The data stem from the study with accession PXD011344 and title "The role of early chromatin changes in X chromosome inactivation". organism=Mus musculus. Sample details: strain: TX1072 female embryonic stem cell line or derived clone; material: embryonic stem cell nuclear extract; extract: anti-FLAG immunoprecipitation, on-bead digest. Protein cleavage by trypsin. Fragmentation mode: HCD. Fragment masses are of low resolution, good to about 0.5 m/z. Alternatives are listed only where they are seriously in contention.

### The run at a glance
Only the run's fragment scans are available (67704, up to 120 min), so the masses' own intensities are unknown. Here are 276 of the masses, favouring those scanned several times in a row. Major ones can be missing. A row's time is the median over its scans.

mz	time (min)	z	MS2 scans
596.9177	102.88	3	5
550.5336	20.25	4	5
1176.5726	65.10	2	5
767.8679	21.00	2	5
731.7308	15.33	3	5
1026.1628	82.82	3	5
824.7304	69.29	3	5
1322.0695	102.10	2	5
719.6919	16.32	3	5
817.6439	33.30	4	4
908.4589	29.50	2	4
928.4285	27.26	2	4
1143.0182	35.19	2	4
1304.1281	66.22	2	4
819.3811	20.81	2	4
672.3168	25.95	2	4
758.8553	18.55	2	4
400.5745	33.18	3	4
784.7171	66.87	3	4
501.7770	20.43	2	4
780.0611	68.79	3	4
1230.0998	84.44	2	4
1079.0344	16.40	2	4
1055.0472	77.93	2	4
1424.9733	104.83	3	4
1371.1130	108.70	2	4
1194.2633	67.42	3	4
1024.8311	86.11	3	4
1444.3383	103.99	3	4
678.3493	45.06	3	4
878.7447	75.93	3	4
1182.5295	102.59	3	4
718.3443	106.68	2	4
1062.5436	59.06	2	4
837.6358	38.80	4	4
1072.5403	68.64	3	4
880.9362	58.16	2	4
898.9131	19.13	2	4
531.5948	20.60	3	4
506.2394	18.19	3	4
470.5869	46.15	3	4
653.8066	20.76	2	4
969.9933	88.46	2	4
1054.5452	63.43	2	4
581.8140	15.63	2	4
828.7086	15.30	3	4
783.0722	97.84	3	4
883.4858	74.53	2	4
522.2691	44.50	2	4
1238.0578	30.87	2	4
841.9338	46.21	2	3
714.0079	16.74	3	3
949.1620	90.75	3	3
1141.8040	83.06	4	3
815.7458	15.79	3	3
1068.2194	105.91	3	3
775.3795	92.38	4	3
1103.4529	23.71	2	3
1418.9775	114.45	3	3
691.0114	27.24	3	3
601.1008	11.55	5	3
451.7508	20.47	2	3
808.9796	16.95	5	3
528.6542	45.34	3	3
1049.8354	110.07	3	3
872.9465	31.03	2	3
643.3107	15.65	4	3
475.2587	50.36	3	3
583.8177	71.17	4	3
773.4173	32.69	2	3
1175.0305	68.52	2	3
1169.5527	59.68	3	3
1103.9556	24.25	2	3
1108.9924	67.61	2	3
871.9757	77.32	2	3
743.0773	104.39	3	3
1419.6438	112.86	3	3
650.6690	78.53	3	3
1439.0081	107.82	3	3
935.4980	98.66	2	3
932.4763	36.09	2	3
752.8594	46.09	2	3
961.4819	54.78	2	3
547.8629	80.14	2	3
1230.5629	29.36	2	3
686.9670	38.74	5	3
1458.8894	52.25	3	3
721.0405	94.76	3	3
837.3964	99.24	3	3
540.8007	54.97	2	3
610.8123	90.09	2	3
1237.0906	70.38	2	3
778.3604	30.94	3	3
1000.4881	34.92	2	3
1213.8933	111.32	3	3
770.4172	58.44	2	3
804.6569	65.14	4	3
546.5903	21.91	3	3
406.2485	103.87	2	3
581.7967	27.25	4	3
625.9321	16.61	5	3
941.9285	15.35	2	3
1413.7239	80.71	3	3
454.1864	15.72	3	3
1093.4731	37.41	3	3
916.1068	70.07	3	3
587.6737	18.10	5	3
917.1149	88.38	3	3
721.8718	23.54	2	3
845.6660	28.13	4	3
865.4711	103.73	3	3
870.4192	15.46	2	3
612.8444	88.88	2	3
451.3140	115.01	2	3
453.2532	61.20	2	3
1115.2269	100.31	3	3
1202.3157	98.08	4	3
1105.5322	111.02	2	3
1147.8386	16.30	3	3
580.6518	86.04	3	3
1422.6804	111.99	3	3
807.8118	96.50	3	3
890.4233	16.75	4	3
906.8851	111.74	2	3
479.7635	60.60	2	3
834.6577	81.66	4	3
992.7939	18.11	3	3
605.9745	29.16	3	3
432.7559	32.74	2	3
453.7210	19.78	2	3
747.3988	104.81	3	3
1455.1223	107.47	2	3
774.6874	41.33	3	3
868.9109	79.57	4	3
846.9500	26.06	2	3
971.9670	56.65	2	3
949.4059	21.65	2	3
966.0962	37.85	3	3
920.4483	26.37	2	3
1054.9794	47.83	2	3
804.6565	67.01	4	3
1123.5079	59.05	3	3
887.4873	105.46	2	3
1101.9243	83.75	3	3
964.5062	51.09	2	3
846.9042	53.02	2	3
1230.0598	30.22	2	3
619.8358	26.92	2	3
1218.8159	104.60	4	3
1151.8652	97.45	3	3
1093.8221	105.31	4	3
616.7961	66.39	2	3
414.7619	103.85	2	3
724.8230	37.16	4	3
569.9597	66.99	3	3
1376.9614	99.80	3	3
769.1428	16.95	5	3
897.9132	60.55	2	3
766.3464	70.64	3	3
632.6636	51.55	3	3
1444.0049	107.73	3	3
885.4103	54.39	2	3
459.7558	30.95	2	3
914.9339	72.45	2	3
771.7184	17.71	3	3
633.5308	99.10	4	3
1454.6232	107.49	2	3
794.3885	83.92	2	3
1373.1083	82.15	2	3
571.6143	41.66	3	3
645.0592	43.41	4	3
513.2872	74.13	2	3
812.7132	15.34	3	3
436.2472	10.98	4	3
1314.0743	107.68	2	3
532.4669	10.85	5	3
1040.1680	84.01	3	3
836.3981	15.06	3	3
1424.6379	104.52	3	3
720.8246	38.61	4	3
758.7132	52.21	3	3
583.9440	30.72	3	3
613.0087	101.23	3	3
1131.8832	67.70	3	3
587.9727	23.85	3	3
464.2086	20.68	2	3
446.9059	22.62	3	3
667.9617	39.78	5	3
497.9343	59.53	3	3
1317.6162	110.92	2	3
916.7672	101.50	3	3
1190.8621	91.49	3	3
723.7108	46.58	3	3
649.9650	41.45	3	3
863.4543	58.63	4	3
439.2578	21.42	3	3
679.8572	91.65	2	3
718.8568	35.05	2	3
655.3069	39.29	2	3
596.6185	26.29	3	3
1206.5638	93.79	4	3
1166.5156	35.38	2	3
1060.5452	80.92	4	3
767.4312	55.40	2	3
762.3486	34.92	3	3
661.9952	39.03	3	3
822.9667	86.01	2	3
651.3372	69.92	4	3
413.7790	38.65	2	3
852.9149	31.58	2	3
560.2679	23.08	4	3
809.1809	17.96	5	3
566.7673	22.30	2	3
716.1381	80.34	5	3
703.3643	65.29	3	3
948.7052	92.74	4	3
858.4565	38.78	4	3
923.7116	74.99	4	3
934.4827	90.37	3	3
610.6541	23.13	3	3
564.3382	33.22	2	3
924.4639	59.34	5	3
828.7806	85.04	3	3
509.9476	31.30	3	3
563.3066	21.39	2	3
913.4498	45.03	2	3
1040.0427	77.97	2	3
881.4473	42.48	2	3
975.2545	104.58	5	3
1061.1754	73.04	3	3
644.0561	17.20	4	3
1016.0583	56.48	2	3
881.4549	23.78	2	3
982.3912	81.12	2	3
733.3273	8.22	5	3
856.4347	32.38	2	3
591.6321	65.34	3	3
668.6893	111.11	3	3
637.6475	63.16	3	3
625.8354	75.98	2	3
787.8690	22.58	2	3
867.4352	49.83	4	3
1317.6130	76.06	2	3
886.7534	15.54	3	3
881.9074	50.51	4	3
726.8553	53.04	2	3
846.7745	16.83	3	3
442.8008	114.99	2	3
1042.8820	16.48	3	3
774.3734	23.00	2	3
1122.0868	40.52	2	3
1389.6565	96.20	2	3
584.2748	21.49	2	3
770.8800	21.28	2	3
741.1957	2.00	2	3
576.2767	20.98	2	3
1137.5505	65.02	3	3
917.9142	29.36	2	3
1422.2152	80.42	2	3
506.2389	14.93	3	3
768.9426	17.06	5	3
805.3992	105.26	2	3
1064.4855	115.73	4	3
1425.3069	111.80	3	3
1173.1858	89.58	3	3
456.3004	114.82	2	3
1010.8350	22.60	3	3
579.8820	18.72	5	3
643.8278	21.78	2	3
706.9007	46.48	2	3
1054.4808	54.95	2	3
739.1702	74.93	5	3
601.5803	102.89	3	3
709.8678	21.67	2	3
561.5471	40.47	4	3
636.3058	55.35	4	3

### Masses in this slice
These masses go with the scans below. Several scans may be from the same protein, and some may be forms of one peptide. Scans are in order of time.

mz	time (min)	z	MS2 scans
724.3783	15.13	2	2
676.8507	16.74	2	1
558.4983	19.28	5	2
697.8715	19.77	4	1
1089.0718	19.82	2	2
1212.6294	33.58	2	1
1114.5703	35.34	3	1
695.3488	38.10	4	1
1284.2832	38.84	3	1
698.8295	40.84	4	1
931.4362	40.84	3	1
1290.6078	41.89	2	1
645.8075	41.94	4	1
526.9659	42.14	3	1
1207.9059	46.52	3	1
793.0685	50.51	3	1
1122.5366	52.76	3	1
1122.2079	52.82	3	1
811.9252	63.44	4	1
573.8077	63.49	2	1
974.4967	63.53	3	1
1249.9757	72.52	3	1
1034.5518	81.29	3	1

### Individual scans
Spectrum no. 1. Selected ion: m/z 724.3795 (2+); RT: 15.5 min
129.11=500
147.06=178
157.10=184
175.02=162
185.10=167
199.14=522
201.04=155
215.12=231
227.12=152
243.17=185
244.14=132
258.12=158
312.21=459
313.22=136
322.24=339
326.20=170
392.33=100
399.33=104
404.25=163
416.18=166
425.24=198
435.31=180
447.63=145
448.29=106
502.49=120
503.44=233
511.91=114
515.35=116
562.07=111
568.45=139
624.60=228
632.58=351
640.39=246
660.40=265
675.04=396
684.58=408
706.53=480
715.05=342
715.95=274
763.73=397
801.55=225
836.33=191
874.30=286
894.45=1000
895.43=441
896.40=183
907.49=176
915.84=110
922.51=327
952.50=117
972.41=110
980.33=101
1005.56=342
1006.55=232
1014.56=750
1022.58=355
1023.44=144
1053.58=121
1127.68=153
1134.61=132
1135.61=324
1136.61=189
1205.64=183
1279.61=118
Suggested sequence: AIQEVFAREQEK
Estimated probability: 85%
Could also be: other, probability 15%
Protein: Pericentrin (Pcnt, P48725)
Peak identities: {"y1": 147.06, "y3": 404.25, "y7": 907.49, "y9": 1135.61, "y9++": 568.45, "y10++": 632.58, "b2": 185.10, "y1-H2O": 129.11, "y2-H2O": 258.12, "b4-NH3": 425.24, "a2": 157.10, "parent-H2O++": 715.05, "y9 13C": 1136.61}

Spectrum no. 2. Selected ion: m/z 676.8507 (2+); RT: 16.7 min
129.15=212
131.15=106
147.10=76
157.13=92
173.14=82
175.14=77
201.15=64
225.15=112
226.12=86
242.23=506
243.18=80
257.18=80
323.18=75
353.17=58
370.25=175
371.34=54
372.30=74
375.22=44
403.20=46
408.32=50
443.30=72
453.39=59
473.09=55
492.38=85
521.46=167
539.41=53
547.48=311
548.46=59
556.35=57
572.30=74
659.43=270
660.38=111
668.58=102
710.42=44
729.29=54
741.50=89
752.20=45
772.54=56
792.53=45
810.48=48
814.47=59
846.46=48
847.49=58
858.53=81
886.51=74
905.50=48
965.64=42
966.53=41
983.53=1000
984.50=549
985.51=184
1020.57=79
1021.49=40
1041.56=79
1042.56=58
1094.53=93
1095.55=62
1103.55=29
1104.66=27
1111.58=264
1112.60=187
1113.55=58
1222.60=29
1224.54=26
Suggested sequence: LQQPNLSENGPR
Estimated probability: 99%
Could also be: nothing close
Protein: Pericentrin (Pcnt, P48725)
Peak identities: {"y1": 175.14, "y4": 443.30, "y5": 572.30, "y6": 659.43, "y7": 772.54, "y8": 886.51, "y9": 983.53, "y9++": 492.38, "y10": 1111.58, "y10++": 556.35, "b2": 242.23, "b3": 370.25, "y1-H2O": 157.13, "y9-H2O": 965.64, "y10-NH3": 1094.53, "y10-H2O++": 547.48, "y11-NH3": 1222.60, "b2-NH3": 225.15, "b3-NH3": 353.17, "b3 13C": 371.34, "y6 13C": 660.38, "y9 13C": 984.50, "y10-NH3 13C": 1095.55, "y10 13C": 1112.60}

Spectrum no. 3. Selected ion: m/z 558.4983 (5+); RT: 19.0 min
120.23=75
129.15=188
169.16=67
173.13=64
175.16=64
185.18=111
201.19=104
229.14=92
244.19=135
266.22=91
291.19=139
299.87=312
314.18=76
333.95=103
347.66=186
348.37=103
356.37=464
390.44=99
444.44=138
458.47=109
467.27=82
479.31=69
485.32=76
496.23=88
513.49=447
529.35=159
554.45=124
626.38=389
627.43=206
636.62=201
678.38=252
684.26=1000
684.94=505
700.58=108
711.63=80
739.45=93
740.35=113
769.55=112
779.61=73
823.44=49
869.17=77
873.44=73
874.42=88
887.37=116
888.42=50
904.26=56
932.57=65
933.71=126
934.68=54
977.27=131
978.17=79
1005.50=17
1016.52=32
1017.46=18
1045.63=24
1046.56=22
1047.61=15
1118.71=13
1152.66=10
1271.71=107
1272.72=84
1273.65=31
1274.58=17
Suggested sequence: FNHNLLPSETVHKPELSSKTPTSPK
Estimated probability: 99%
Could also be: nothing close
Protein: Tight junction protein 1 (Tjp1, P39447)
Peak identities: {"y2": 244.19, "y5": 529.35, "y9": 932.57, "y10": 1045.63, "y12": 1271.71, "y12++": 636.62, "y13++": 700.58, "y16++": 869.17, "y17++": 933.71, "y18++": 977.27, "y19+++": 684.26, "b5": 626.38, "b6": 739.45, "y1-H2O": 129.15, "b4-NH3": 496.23, "a4": 485.32, "b5 13C": 627.43, "y12 13C": 1272.72}

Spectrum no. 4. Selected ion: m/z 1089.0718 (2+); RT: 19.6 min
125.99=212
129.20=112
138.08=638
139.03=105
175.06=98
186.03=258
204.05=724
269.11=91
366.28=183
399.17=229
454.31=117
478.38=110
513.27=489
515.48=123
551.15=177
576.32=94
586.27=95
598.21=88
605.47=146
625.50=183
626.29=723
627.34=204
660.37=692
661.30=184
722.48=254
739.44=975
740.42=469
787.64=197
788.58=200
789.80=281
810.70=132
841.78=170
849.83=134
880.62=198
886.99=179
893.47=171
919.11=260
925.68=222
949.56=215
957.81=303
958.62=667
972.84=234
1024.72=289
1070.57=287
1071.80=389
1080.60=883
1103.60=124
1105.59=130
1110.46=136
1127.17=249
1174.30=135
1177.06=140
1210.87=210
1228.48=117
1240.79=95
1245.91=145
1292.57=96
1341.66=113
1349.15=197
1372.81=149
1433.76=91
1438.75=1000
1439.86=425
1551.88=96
Relative to scan 3, this peptide measures about 611.33 Da lighter. Shared peaks include scan 3's b5 and b6. Moved by the same mass: scan 3's y12 to 660.37 (y6 here).
Suggested sequence: FNHNLLPSETVHKPELSSK
Estimated probability: 99%
Could also be: nothing close
Protein: Tight junction protein 1 (Tjp1, P39447)
Peak identities: {"y6": 660.37, "y7": 788.58, "y8": 925.68, "y9": 1024.72, "y12": 1341.66, "y13": 1438.75, "y14": 1551.88, "y17++": 958.62, "b3": 399.17, "b4": 513.27, "b5": 626.29, "b6": 739.44, "y1-H2O": 129.20, "y17-H2O++": 949.56, "b6-NH3": 722.48, "b5 13C": 627.34, "y6 13C": 661.30, "b6 13C": 740.42, "y13 13C": 1439.86}

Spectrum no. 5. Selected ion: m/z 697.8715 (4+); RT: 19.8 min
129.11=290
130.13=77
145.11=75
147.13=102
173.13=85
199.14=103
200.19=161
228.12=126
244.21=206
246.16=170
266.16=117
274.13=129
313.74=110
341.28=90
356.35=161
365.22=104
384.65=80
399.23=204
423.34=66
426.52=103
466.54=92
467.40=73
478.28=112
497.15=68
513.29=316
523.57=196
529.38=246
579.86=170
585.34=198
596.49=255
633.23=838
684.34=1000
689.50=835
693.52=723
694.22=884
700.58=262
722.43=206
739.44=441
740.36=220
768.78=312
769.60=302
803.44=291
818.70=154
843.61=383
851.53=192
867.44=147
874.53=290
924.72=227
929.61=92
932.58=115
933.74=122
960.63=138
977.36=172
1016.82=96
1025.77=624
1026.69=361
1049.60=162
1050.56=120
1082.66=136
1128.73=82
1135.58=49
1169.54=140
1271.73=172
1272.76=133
The same neutral mass as scan 3, at another charge. Recurring here: that scan's y2, y5, y9, y12, y13++, y17++, y18++ and y19+++.
Suggested sequence: FNHNLLPSETVHKPELSSKTPTSPK
Estimated probability: 99%
Could also be: nothing close
Protein: Tight junction protein 1 (Tjp1, P39447)
Peak identities: {"y1": 147.13, "y2": 244.21, "y5": 529.38, "y8++": 423.34, "y9": 932.58, "y10++": 523.57, "y12": 1271.73, "y13++": 700.58, "y14++": 768.78, "y15++": 818.70, "y16+++": 579.86, "y17++": 933.74, "y18++": 977.36, "y19++": 1025.77, "y19+++": 684.34, "b3": 399.23, "b3++": 200.19, "b4": 513.29, "b5++": 313.74, "b6": 739.44, "y1-H2O": 129.11, "y17-H2O++": 924.72, "b6-NH3": 722.43, "b10-H2O": 1135.58, "parent-H2O++++": 693.52, "b6 13C": 740.36, "y12 13C": 1272.76}

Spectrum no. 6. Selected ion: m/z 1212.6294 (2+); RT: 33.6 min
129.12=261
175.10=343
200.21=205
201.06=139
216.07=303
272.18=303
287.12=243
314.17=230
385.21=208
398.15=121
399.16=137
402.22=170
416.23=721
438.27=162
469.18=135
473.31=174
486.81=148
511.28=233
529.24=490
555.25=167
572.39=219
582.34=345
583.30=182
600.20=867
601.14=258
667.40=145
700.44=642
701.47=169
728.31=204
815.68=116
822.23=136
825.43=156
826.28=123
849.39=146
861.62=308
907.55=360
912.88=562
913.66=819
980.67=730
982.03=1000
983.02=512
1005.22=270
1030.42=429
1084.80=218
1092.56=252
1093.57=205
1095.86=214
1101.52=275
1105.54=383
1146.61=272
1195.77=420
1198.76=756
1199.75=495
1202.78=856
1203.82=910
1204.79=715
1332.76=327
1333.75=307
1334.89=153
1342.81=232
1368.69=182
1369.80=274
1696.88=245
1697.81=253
Suggested sequence: SQAELAKPQELQASQDQVAQVR
Estimated probability: 99%
Could also be: nothing close
Protein: Pericentrin (Pcnt, P48725)
Peak identities: {"y1": 175.10, "y3": 402.22, "y4": 473.31, "y5": 572.39, "y6": 700.44, "y9": 1030.42, "y10": 1101.52, "y12": 1342.81, "y15": 1696.88, "y15++": 849.39, "y16++": 912.88, "y18++": 1005.22, "y20++": 1105.54, "b2": 216.07, "b3": 287.12, "b4": 416.23, "b5": 529.24, "b6": 600.20, "b7": 728.31, "b8": 825.43, "b11": 1195.77, "y3-NH3": 385.21, "y5-NH3": 555.25, "b4-H2O": 398.15, "b4-NH3": 399.16, "b5-H2O": 511.28, "b6-H2O": 582.34, "parent-H2O++": 1203.82, "b6 13C": 601.14, "y6 13C": 701.47, "y15 13C": 1697.81}

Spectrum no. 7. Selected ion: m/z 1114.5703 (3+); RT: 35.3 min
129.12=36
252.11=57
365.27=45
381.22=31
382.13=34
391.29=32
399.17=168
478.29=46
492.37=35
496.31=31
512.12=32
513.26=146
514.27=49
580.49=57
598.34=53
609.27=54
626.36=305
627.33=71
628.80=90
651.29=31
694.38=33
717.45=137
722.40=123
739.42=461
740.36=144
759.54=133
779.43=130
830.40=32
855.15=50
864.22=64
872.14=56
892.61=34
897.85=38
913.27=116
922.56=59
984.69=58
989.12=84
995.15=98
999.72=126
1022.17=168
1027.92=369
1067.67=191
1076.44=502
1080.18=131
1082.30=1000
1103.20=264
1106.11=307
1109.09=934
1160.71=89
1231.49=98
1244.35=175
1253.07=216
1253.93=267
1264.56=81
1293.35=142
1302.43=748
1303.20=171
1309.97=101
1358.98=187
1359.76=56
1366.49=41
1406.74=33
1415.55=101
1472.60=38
Against scan 5, the neutral mass is about 553.23 Da heavier. Shared peaks include scan 5's b3, b4 and b6. Moved by the same mass, divided by the ion's charge: that scan's y18++ to 1253.93 (y22++ here), y19++ to 1302.43 (y23++ here).
Suggested sequence: FNHNLLPSETVHKPELSSKTPTS[Phospho]PKTLMK
Estimated probability: 65%
Could also be: FNHNLLPSETVHKPELSS[Phospho]KTPTSPKTLMK, probability 10%; FNHNLLPSETVHKPELS[Phospho]SKTPTSPKTLMK, probability 10%
Localization is not certain.
Protein: Tight junction protein 1 (Tjp1, P39447)
Peak identities for the leading candidate: {"y3": 391.29, "y4": 492.37, "y6": 717.45, "y16++": 913.27, "y22++": 1253.93, "y23++": 1302.43, "y24++": 1358.98, "y25++": 1415.55, "y27+++": 1027.92, "b3": 399.17, "b4": 513.26, "b5": 626.36, "b6": 739.42, "b13++": 759.54, "b19++": 1080.18, "y1-H2O": 129.12, "y13-H3PO4++": 694.38, "y23-H2O++": 1293.35, "y24-H3PO4++": 1309.97, "y25-H3PO4++": 1366.49, "b3-H2O": 381.22, "b3-NH3": 382.13, "b4-NH3": 496.31, "b6-NH3": 722.40, "b23-H3PO4++": 1264.56, "a5": 598.34, "parent-H3PO4+++": 1082.30, "b4 13C": 514.27, "b5 13C": 627.33, "b6 13C": 740.36}

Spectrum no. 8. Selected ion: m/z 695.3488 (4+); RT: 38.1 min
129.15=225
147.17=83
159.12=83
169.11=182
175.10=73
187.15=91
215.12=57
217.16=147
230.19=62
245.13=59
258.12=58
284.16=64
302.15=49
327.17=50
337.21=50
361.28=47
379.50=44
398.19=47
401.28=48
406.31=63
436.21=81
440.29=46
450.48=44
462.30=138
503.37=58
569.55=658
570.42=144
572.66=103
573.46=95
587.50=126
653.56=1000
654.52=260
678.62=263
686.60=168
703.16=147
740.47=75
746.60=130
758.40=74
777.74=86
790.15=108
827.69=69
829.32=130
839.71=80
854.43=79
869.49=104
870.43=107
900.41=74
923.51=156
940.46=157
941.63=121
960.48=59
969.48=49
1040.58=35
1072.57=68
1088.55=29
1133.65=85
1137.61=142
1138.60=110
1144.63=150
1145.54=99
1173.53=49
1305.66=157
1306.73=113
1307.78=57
Suggested sequence: not identified

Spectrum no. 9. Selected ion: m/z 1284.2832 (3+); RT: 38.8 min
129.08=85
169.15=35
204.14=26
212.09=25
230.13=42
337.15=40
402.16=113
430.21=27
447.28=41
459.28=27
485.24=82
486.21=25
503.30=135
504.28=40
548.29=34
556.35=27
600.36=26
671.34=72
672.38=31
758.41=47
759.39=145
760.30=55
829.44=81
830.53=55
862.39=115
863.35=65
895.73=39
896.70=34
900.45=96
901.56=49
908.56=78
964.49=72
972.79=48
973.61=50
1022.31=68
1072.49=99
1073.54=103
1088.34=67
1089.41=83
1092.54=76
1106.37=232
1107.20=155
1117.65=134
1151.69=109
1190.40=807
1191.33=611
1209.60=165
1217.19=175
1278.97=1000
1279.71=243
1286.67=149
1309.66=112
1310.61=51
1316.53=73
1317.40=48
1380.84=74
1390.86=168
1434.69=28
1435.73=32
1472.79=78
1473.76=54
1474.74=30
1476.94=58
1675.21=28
Suggested sequence: TKGDTPASAAGDTLSVPAPAVQHEDTIKTECPNTNEGK
Estimated probability: 99%
Could also be: nothing close
Protein: a variant or close relative of MICOS complex subunit Mic60 (Immt, Q8CAQ8)
Peak identities: {"y2": 204.14, "y4": 447.28, "y5": 548.29, "y7": 759.39, "y8": 862.39, "y10": 1092.54, "y13": 1434.69, "y16++": 908.56, "y20++": 1106.37, "y22++": 1190.40, "b2": 230.13, "b4": 402.16, "b5": 503.30, "b6": 600.36, "b7": 671.34, "b8": 758.41, "b9": 829.44, "b10": 900.45, "b12": 1072.49, "b14": 1286.67, "b16": 1472.79, "b24++": 1151.69, "y1-H2O": 129.08, "y4-NH3": 430.21, "b2-H2O": 212.09, "b5-H2O": 485.24, "b5 13C": 504.28, "b7 13C": 672.38, "y7 13C": 760.30, "b9 13C": 830.53, "y8 13C": 863.35, "b10 13C": 901.56, "b16 13C": 1473.76}

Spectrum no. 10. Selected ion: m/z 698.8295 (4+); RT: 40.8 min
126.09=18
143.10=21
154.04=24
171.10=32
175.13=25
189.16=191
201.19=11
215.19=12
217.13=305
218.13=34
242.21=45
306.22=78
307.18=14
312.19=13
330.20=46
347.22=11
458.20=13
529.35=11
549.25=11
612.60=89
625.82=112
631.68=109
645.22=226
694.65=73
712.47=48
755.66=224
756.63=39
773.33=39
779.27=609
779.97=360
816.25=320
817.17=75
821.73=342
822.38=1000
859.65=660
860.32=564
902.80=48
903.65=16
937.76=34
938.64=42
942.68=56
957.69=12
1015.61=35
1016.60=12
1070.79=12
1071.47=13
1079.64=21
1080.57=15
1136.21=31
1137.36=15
Suggested sequence: SEIQAEQDRKVEEVRDAMENEMR
Estimated probability: 99%
Could also be: nothing close
Protein: MICOS complex subunit Mic60 (Immt, Q8CAQ8)
Peak identities: {"y1": 175.13, "y2": 306.22, "y15+++": 631.68, "y17+++": 712.47, "y18+++": 755.66, "y19+++": 779.27, "y22+++": 902.80, "b2": 217.13, "b3": 330.20, "b14++": 821.73, "a2": 189.16, "y21+++ or y14-H2O++": 859.65, "parent-H2O++++": 694.65}

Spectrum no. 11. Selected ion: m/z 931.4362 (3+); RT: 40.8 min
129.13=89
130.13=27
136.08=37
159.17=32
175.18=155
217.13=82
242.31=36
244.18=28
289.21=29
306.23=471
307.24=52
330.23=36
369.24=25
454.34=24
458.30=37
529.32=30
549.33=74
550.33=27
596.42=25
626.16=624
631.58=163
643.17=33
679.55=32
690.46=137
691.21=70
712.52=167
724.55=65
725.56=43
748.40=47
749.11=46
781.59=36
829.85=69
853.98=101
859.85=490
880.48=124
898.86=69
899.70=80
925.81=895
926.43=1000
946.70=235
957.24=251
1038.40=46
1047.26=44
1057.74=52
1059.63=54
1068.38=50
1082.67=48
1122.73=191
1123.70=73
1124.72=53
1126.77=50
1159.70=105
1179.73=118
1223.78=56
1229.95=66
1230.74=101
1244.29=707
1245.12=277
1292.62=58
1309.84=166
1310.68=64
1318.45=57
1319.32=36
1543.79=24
The same neutral mass as scan 10, in a different charge state and at about the same time. The peaks in common include scan 10's b2, b3, y1, y2, y15+++ and y17+++.
Suggested sequence: SEIQAEQDRKVEEVRDAMENEMR
Estimated probability: 99%
Could also be: nothing close
Protein: MICOS complex subunit Mic60 (Immt, Q8CAQ8)
Peak identities: {"y1": 175.18, "y2": 306.23, "y4": 549.33, "y7": 880.48, "y10++": 626.16, "y11++": 690.46, "y15++": 946.70, "y15+++": 631.58, "y17+++": 712.52, "y21+++": 859.85, "b2": 217.13, "b3": 330.23, "b4": 458.30, "b5": 529.32, "b11++": 643.17, "b15++": 899.70, "b16++": 957.24, "b19++": 1122.73, "b20++": 1179.73, "b21++": 1244.29, "b22++": 1309.84, "y2-NH3": 289.21, "parent-H2O+++": 925.81, "y4 13C": 550.33}

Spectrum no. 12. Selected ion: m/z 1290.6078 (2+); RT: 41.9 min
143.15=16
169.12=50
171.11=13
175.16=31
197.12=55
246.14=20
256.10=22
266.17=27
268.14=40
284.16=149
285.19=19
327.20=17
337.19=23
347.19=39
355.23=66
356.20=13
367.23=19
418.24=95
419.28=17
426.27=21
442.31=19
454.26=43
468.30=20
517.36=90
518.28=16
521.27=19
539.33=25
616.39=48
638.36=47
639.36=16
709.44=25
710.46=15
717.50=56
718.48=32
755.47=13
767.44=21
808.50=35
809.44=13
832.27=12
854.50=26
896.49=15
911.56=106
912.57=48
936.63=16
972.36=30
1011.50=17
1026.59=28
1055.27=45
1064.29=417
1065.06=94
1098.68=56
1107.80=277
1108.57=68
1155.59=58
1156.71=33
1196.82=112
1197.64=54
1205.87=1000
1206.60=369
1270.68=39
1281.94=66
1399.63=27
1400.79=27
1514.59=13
Suggested sequence: AVPVSPSAVEEDEDEDGHTVVATAR
Estimated probability: 99%
Could also be: nothing close
Protein: Tight junction protein 1 (Tjp1, P39447)
Peak identities: {"y1": 175.16, "y2": 246.14, "y3": 347.19, "y4": 418.24, "y5": 517.36, "y6": 616.39, "y7": 717.50, "y8": 854.50, "y9": 911.56, "y10": 1026.59, "y11": 1155.59, "y12": 1270.68, "y13": 1399.63, "y20++": 1064.29, "y21++": 1107.80, "y23++": 1205.87, "b2": 171.11, "b3": 268.14, "b4": 367.23, "b5": 454.26, "b7": 638.36, "b8": 709.44, "b9": 808.50, "y23-H2O++": 1196.82, "a2": 143.15, "a5": 426.27, "y4 13C": 419.28, "y5 13C": 518.28, "b7 13C": 639.36, "b8 13C": 710.46, "y7 13C": 718.48, "b9 13C": 809.44, "y9 13C": 912.57, "y11 13C": 1156.71, "y13 13C": 1400.79}

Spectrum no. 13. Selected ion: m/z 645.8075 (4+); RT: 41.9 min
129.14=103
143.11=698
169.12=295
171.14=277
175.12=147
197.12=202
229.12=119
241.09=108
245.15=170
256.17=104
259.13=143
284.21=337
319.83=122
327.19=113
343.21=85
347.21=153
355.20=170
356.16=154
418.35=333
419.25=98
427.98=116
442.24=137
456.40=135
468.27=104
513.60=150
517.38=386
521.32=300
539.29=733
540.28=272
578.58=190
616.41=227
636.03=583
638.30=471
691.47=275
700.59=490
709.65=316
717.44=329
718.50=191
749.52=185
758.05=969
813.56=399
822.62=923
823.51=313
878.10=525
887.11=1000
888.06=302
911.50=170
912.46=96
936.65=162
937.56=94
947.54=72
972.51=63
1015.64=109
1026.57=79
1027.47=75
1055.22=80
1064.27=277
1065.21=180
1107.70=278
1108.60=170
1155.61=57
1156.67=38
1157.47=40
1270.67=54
Same neutral mass as scan 12, in a different charge state and at about the same time. Shared peaks include that scan's y6, y7, y9, y10, y11, y12, y20++ and y21++.
Suggested sequence: AVPVSPSAVEEDEDEDGHTVVATAR
Estimated probability: 99%
Could also be: nothing close
Protein: Tight junction protein 1 (Tjp1, P39447)
Peak identities: {"y1": 175.12, "y3": 347.21, "y4": 418.35, "y5": 517.38, "y5++": 259.13, "y6": 616.41, "y7": 717.44, "y8++": 427.98, "y9": 911.50, "y9++": 456.40, "y10": 1026.57, "y11": 1155.61, "y11++": 578.58, "y12": 1270.67, "y12++": 636.03, "y13++": 700.59, "y14++": 758.05, "y15++": 822.62, "y16++": 887.11, "y17++": 936.65, "y19++": 1015.64, "y20++": 1064.27, "y20+++": 709.65, "y21++": 1107.70, "y22++": 1157.47, "b2": 171.14, "b7": 638.30, "b7++": 319.83, "b8++": 355.20, "y2-NH3": 229.12, "y15-H2O++": 813.56, "y16-H2O++": 878.10, "y20-H2O++": 1055.22, "a2": 143.11, "y13-H2O++ or b8-H2O": 691.47, "y4 13C": 419.25, "y7 13C": 718.50, "y9 13C": 912.46, "y11 13C": 1156.67}

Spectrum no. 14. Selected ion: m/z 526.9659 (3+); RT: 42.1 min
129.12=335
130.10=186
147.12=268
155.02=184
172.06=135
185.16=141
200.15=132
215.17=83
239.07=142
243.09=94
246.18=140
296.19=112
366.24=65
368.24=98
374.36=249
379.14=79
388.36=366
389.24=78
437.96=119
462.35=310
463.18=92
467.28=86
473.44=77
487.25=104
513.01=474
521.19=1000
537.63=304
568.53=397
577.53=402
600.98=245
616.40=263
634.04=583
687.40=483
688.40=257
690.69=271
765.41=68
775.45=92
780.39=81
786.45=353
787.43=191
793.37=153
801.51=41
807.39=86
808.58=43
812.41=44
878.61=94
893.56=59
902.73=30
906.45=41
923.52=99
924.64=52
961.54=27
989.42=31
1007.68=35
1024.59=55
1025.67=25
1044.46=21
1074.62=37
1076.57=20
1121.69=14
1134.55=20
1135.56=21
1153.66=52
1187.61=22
Suggested sequence: QALLETHVAELQVK
Estimated probability: 99%
Could also be: nothing close
Protein: Pericentrin (Pcnt, P48725)
Peak identities: {"y1": 147.12, "y2": 246.18, "y3": 374.36, "y4": 487.25, "y5": 616.40, "y6": 687.40, "y7": 786.45, "y8": 923.52, "y8++": 462.35, "y9": 1024.59, "y9++": 513.01, "y10": 1153.66, "y10++": 577.53, "y11++": 634.04, "y12++": 690.69, "b2": 200.15, "b7": 793.37, "y1-H2O": 129.12, "y8-NH3": 906.45, "y10-H2O": 1135.56, "y10-H2O++": 568.53, "b3-NH3": 296.19, "b7-H2O": 775.45, "b7-H2O++": 388.36, "b8-H2O++": 437.96, "b9-H2O++": 473.44, "b10-H2O": 1074.62, "b11-H2O": 1187.61, "a2": 172.06, "parent-H2O+++": 521.19, "y6 13C": 688.40, "y7 13C": 787.43, "y8 13C": 924.64, "y9 13C": 1025.67}

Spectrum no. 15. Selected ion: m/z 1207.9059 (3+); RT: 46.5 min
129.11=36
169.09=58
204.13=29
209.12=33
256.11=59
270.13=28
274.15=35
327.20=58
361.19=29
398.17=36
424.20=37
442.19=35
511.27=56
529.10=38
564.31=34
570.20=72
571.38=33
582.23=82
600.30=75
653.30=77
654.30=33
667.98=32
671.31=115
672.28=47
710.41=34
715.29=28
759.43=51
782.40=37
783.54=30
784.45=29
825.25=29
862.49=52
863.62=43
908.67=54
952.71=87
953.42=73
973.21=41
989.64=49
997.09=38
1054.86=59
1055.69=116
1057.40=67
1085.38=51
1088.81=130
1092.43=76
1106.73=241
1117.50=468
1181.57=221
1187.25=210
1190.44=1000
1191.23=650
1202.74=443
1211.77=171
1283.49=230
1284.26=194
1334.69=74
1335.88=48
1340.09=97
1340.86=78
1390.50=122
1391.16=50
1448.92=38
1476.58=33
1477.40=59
Relative to scan 9, this peptide measures about 229.13 Da lighter. Shared peaks include scan 9's y2, y7, y8, y10 and y22++. Shifted by that mass: scan 9's b5 to 274.15 (b3 here), b7 to 442.19 (b5 here), b9 to 600.30 (b7 here), b10 to 671.31 (b8 here).
Suggested sequence: GDTPASAAGDTLSVPAPAVQHEDTIKTECPNTNEGK
Estimated probability: 90%
Could also be: nothing close
Protein: a variant or close relative of MICOS complex subunit Mic60 (Immt, Q8CAQ8)
Peak identities: {"y2": 204.13, "y7": 759.43, "y8": 862.49, "y10": 1092.43, "y22++": 1190.44, "y24++": 1283.49, "y25++": 1340.09, "y26++": 1390.50, "b3": 274.15, "b5": 442.19, "b7": 600.30, "b8": 671.31, "y1-H2O": 129.11, "b3-H2O": 256.11, "b5-H2O": 424.20, "b6-H2O": 511.27, "b7-H2O": 582.23, "b8-H2O": 653.30, "b9-H2O": 710.41, "b10-H2O": 825.25, "b8-H2O 13C": 654.30, "b8 13C": 672.28}

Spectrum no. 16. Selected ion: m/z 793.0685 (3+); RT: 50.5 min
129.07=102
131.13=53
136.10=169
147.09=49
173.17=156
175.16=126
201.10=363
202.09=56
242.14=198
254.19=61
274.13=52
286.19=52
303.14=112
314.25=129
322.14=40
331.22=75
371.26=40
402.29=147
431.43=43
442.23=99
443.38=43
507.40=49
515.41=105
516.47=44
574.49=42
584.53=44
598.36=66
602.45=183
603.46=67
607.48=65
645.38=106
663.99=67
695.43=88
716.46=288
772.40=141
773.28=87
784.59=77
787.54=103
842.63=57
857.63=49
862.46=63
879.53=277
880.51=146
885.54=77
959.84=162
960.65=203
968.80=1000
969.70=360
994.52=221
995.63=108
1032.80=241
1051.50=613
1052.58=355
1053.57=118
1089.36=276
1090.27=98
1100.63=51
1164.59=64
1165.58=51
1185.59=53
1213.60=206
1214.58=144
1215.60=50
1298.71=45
Suggested sequence: AELQPRPYGSNLGDYNSLVQR
Estimated probability: 99%
Could also be: nothing close
Protein: Pericentrin (Pcnt, P48725)
Peak identities: {"y1": 175.16, "y2": 303.14, "y3": 402.29, "y4": 515.41, "y5": 602.45, "y6": 716.46, "y7": 879.53, "y8": 994.52, "y9": 1051.50, "y10": 1164.59, "y17++": 968.80, "y18++": 1032.80, "y19++": 1089.36, "b2": 201.10, "b3": 314.25, "b4": 442.23, "b6": 695.43, "b11": 1213.60, "b11++": 607.48, "b12++": 663.99, "y7-NH3": 862.46, "y14-H2O++": 784.59, "b11-H2O++": 598.36, "a2": 173.17, "imm(Y)": 136.10, "y4 13C": 516.47, "y5 13C": 603.46, "y7 13C": 880.51, "y8 13C": 995.63, "y9 13C": 1052.58, "y10 13C": 1165.58, "b11 13C": 1214.58}

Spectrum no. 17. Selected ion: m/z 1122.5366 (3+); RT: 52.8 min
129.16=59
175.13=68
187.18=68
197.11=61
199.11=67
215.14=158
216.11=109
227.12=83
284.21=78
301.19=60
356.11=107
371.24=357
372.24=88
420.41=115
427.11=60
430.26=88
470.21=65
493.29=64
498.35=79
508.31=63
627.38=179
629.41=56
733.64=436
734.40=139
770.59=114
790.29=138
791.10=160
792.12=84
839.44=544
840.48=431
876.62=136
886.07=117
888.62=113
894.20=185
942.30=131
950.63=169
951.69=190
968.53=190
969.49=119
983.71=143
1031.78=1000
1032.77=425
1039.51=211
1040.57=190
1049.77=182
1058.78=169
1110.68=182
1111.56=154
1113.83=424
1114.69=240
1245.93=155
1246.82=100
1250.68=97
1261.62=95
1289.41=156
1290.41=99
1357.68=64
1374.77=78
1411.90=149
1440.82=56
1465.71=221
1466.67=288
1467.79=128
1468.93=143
Suggested sequence: LTSQGGPFSSQ[Deamidated]ASGHSGSLLPEEAAEPQQDPVR
Estimated probability: 30%
Could also be: LTSQGGPFSSQASGHSGSLLPEEAAEPQQ[Deamidated]DPVR, probability 15%; LTSQGGPFSSQASGHSGSLLPEEAAEPQ[Deamidated]QDPVR, probability 15%; LTSQGGPFSSQASGHSGSLLPEEAAEPQQDPVR at M+1, probability 10%; other, probability 30%
Protein: Pericentrin (Pcnt, P48725), if the peptide is right
Peak identities for the leading candidate: {"y1": 175.13, "y3": 371.24, "y7": 839.44, "y7++": 420.41, "y8": 968.53, "y9": 1039.51, "y10": 1110.68, "y13": 1465.71, "y13++": 733.64, "y24++": 1245.93, "y27++": 1411.90, "y29++": 1468.93, "b2": 215.14, "b4": 430.26, "b2-H2O": 197.11, "b3-H2O": 284.21, "b5-NH3": 470.21, "a2": 187.18, "y3 13C": 372.24, "y8 13C": 969.49, "y10 13C": 1111.56}

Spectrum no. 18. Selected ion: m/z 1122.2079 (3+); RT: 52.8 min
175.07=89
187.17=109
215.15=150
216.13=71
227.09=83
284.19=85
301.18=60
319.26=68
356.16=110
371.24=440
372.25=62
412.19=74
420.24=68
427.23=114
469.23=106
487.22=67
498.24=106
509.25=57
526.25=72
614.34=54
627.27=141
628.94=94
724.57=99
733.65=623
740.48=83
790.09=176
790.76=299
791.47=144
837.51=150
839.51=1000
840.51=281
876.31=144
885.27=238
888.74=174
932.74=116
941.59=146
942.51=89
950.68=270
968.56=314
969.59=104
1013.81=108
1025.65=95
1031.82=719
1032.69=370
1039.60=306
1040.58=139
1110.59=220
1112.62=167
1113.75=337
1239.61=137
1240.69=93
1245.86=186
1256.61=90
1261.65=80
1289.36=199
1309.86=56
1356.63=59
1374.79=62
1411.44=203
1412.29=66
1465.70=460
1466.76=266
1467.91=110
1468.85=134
Suggested sequence: LTSQGGPFSSQASGHSGSLLPEEAAEPQQDPVR
Estimated probability: 99%
Could also be: nothing close
Protein: Pericentrin (Pcnt, P48725)
Peak identities: {"y1": 175.07, "y3": 371.24, "y5": 614.34, "y7": 839.51, "y7++": 420.24, "y8": 968.56, "y9": 1039.60, "y10": 1110.59, "y11": 1239.61, "y13": 1465.70, "y13++": 733.65, "y14++": 790.09, "y24++": 1245.86, "y25++": 1289.36, "y27++": 1411.44, "b2": 215.15, "b5": 487.22, "b18++": 837.51, "b20++": 950.68, "b3-H2O": 284.19, "b4-H2O": 412.19, "b6-H2O": 526.25, "a2": 187.17, "b5-H2O or y4-NH3": 469.23, "b20-H2O++ or y27+++": 941.59, "y3 13C": 372.25, "y7 13C": 840.51, "y8 13C": 969.59, "y9 13C": 1040.58, "y11 13C": 1240.69, "y13 13C": 1466.76}

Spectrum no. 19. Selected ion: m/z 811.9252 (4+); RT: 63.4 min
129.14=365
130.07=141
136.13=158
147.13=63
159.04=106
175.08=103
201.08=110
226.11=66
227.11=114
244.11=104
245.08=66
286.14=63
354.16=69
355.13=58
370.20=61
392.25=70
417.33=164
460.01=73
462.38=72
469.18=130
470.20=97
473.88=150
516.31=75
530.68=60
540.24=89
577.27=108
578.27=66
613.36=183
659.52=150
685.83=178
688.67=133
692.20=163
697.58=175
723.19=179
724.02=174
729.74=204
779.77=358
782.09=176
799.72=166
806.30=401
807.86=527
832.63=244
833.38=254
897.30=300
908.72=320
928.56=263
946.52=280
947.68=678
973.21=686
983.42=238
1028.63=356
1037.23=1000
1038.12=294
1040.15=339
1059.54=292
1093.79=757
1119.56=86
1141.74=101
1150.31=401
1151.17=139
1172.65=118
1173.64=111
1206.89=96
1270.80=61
Suggested sequence: KDFADQQLLIQEEEIKRLEETNASIQR
Estimated probability: 99%
Could also be: nothing close
Protein: Pericentrin (Pcnt, P48725)
Peak identities: {"y1": 175.08, "y8++": 460.01, "y12++": 723.19, "y15++": 908.72, "y16++": 973.21, "y17++": 1037.23, "y18++": 1093.79, "y18+++": 729.74, "y19++": 1150.31, "y20++": 1206.89, "b2": 244.11, "b4": 462.38, "b5": 577.27, "b7": 833.38, "b7++": 417.33, "b8": 946.52, "b8++": 473.88, "b9": 1059.54, "b9++": 530.68, "b10": 1172.65, "y2-NH3": 286.14, "b2-H2O": 226.11, "b2-NH3": 227.11, "y13++ or b13++": 779.77, "y23+++ or b8-H2O": 928.56}

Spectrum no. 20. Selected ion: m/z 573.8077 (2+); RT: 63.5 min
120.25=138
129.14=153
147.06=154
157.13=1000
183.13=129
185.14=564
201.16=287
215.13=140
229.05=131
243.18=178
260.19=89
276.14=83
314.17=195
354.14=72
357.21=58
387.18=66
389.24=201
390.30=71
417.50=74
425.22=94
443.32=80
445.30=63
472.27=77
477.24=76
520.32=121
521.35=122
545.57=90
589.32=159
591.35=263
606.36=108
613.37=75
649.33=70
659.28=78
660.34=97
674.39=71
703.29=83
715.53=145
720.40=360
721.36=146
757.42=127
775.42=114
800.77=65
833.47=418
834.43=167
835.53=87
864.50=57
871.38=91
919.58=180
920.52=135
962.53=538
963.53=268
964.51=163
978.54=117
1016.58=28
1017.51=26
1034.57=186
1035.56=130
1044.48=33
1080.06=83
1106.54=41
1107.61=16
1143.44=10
Suggested sequence: ALELEAMLEK
Estimated probability: 99%
Could also be: nothing close
Protein: Pericentrin (Pcnt, P48725)
Peak identities: {"y1": 147.06, "y2": 276.14, "y3": 389.24, "y4": 520.32, "y5": 591.35, "y6": 720.40, "y7": 833.47, "y7++": 417.50, "y8": 962.53, "b2": 185.14, "b3": 314.17, "b8": 871.38, "y1-H2O": 129.14, "a2": 157.13, "y3 13C": 390.30, "y6 13C": 721.36, "y7 13C": 834.43, "y8 13C": 963.53}

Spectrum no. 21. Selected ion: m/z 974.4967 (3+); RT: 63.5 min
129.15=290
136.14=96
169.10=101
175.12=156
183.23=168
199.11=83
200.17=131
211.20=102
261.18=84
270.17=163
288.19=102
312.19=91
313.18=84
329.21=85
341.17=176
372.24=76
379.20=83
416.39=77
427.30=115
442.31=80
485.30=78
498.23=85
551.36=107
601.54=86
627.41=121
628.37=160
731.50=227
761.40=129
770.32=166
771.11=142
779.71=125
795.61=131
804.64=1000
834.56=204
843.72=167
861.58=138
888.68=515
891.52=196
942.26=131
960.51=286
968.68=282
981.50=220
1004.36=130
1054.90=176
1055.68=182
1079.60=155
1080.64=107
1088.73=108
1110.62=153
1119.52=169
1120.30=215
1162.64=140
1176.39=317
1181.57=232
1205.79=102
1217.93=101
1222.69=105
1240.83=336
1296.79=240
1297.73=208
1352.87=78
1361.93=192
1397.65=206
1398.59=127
Suggested sequence: AKELELETLQASYEDLKAQSQEEIR
Estimated probability: 99%
Could also be: nothing close
Protein: Pericentrin (Pcnt, P48725)
Peak identities: {"y1": 175.12, "y2": 288.19, "y6": 761.40, "y8": 960.51, "y9": 1088.73, "y10++": 601.54, "y13++": 804.64, "y17++": 1004.36, "y18++": 1054.90, "y19++": 1119.52, "y20++": 1176.39, "y21++": 1240.83, "y23++": 1361.93, "b2": 200.17, "b3": 329.21, "b4": 442.31, "b17++": 981.50, "y2-H2O": 270.17, "y6-H2O++": 372.24, "y23-H2O++": 1352.87, "b3-NH3": 312.19, "parent-H2O+++": 968.68, "imm(Y)": 136.14}

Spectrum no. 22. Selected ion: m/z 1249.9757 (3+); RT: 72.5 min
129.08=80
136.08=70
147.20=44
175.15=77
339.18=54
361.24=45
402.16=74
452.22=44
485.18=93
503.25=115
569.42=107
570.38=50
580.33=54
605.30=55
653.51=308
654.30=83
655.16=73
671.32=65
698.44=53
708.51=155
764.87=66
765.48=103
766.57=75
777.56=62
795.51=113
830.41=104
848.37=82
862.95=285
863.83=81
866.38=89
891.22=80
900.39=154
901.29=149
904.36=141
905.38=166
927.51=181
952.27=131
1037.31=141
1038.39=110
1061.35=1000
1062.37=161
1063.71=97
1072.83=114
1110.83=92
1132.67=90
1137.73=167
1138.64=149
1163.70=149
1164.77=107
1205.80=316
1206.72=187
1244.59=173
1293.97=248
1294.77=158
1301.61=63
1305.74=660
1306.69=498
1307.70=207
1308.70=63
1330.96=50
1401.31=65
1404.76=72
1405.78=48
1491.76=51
Suggested sequence: TKGDTPASAASTGAAQIISAAGDTLSVPAPAVQHEDTIK
Estimated probability: 90%
Could also be: nothing close
Protein: MICOS complex subunit Mic60 (Immt, Q8CAQ8)
Peak identities: {"y1": 147.20, "y3": 361.24, "y5": 605.30, "y10": 1137.73, "y10++": 569.42, "y12": 1305.74, "y12++": 653.51, "y13": 1404.76, "y14": 1491.76, "y22++": 1110.83, "y27++": 1330.96, "b4": 402.16, "b5": 503.25, "b7": 671.32, "b16++": 708.51, "b17++": 764.87, "b24++": 1072.83, "y1-H2O": 129.08, "b24-H2O++": 1063.71, "b5-H2O or y8++": 485.18, "b10 or b20++": 900.39, "b26-H2O++ or b37+++": 1163.70, "y10 13C": 1138.64, "y12 13C": 1306.69, "y13 13C": 1405.78}

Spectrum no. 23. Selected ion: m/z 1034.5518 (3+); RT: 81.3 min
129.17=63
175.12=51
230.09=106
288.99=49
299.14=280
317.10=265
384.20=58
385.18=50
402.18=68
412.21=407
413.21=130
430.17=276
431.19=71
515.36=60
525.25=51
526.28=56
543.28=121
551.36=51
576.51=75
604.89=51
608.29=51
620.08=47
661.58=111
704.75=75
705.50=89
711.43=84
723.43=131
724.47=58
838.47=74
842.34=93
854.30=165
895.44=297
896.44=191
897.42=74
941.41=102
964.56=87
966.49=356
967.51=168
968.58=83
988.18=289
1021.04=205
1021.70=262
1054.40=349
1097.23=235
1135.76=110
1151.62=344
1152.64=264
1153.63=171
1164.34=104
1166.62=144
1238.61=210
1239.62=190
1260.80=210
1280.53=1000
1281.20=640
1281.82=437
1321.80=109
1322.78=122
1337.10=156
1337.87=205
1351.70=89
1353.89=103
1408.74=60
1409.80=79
Suggested sequence: DNSILPPLDKEKGETLLSPLVMCGPHGLK
Estimated probability: 98%
Could also be: nothing close
Protein: Tight junction protein 1 (Tjp1, P39447)
Peak identities: {"y5": 551.36, "y6": 608.29, "y7": 711.43, "y8": 842.34, "y9": 941.41, "y10": 1054.40, "y11": 1151.62, "y11++": 576.51, "y12": 1238.61, "y12++": 620.08, "y13": 1351.70, "y24++": 1280.53, "y25++": 1337.10, "b2": 230.09, "b4": 430.17, "b5": 543.28, "y1-H2O": 129.17, "b4-H2O": 412.21, "b5-H2O": 525.25, "b5-NH3": 526.28, "a3": 288.99, "a4": 402.18, "y3-H2O or b3-H2O": 299.14, "b3 or y3": 317.10, "b4-H2O 13C": 413.21, "b4 13C": 431.19, "y11 13C": 1152.64, "y12 13C": 1239.62}

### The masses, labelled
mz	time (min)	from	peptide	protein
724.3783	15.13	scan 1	AIQEVFAREQEK	Pcnt
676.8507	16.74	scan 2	LQQPNLSENGPR	Pcnt
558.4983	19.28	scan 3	FNHNLLPSETVHKPELSSKTPTSPK	Tjp1
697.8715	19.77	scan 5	FNHNLLPSETVHKPELSSKTPTSPK	Tjp1
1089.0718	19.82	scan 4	FNHNLLPSETVHKPELSSK	Tjp1
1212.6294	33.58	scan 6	SQAELAKPQELQASQDQVAQVR	Pcnt
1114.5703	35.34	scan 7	FNHNLLPSETVHKPELSSKTPTS[Phospho]PKTLMK (site uncertain)	Tjp1
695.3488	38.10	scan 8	not assigned	-
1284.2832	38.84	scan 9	TKGDTPASAAGDTLSVPAPAVQHEDTIKTECPNTNEGK	a variant or close relative of Immt
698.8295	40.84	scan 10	SEIQAEQDRKVEEVRDAMENEMR	Immt
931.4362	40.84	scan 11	SEIQAEQDRKVEEVRDAMENEMR	Immt
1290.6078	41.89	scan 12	AVPVSPSAVEEDEDEDGHTVVATAR	Tjp1
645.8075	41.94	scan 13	AVPVSPSAVEEDEDEDGHTVVATAR	Tjp1
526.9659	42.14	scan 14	QALLETHVAELQVK	Pcnt
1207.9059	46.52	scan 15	GDTPASAAGDTLSVPAPAVQHEDTIKTECPNTNEGK	a variant or close relative of Immt
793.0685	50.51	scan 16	AELQPRPYGSNLGDYNSLVQR	Pcnt
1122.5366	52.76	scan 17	LTSQGGPFSSQ[Deamidated]ASGHSGSLLPEEAAEPQQDPVR (only a guess)	Pcnt, if the peptide is right
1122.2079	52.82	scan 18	LTSQGGPFSSQASGHSGSLLPEEAAEPQQDPVR	Pcnt
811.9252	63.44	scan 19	KDFADQQLLIQEEEIKRLEETNASIQR	Pcnt
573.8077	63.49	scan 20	ALELEAMLEK	Pcnt
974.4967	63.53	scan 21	AKELELETLQASYEDLKAQSQEEIR	Pcnt
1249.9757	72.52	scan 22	TKGDTPASAASTGAAQIISAAGDTLSVPAPAVQHEDTIK	Immt
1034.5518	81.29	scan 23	DNSILPPLDKEKGETLLSPLVMCGPHGLK	Tjp1

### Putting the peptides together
- Scans 1, 2, 6, 14, 16, 18, 19, 20 and 21: 9 peptides of Pericentrin (Pcnt, P48725). These scans cover residues 317-341, 690-703, 859-880, 1327-1353, 1757-1768, 1819-1851, 2100-2132 and 2442-2451 of its 2898 residues. Scan 17 may belong here too.
- Scans 3, 4, 5, 7, 12, 13 and 23: 5 peptides of Tight junction protein 1 (Tjp1, P39447). These scans cover residues 1545-1573, 1610-1634 and 1675-1703 of its 1745 residues.
- Scans 9, 10, 11, 15 and 22: 4 peptides of MICOS complex subunit Mic60 (Immt, Q8CAQ8) or of its close relatives.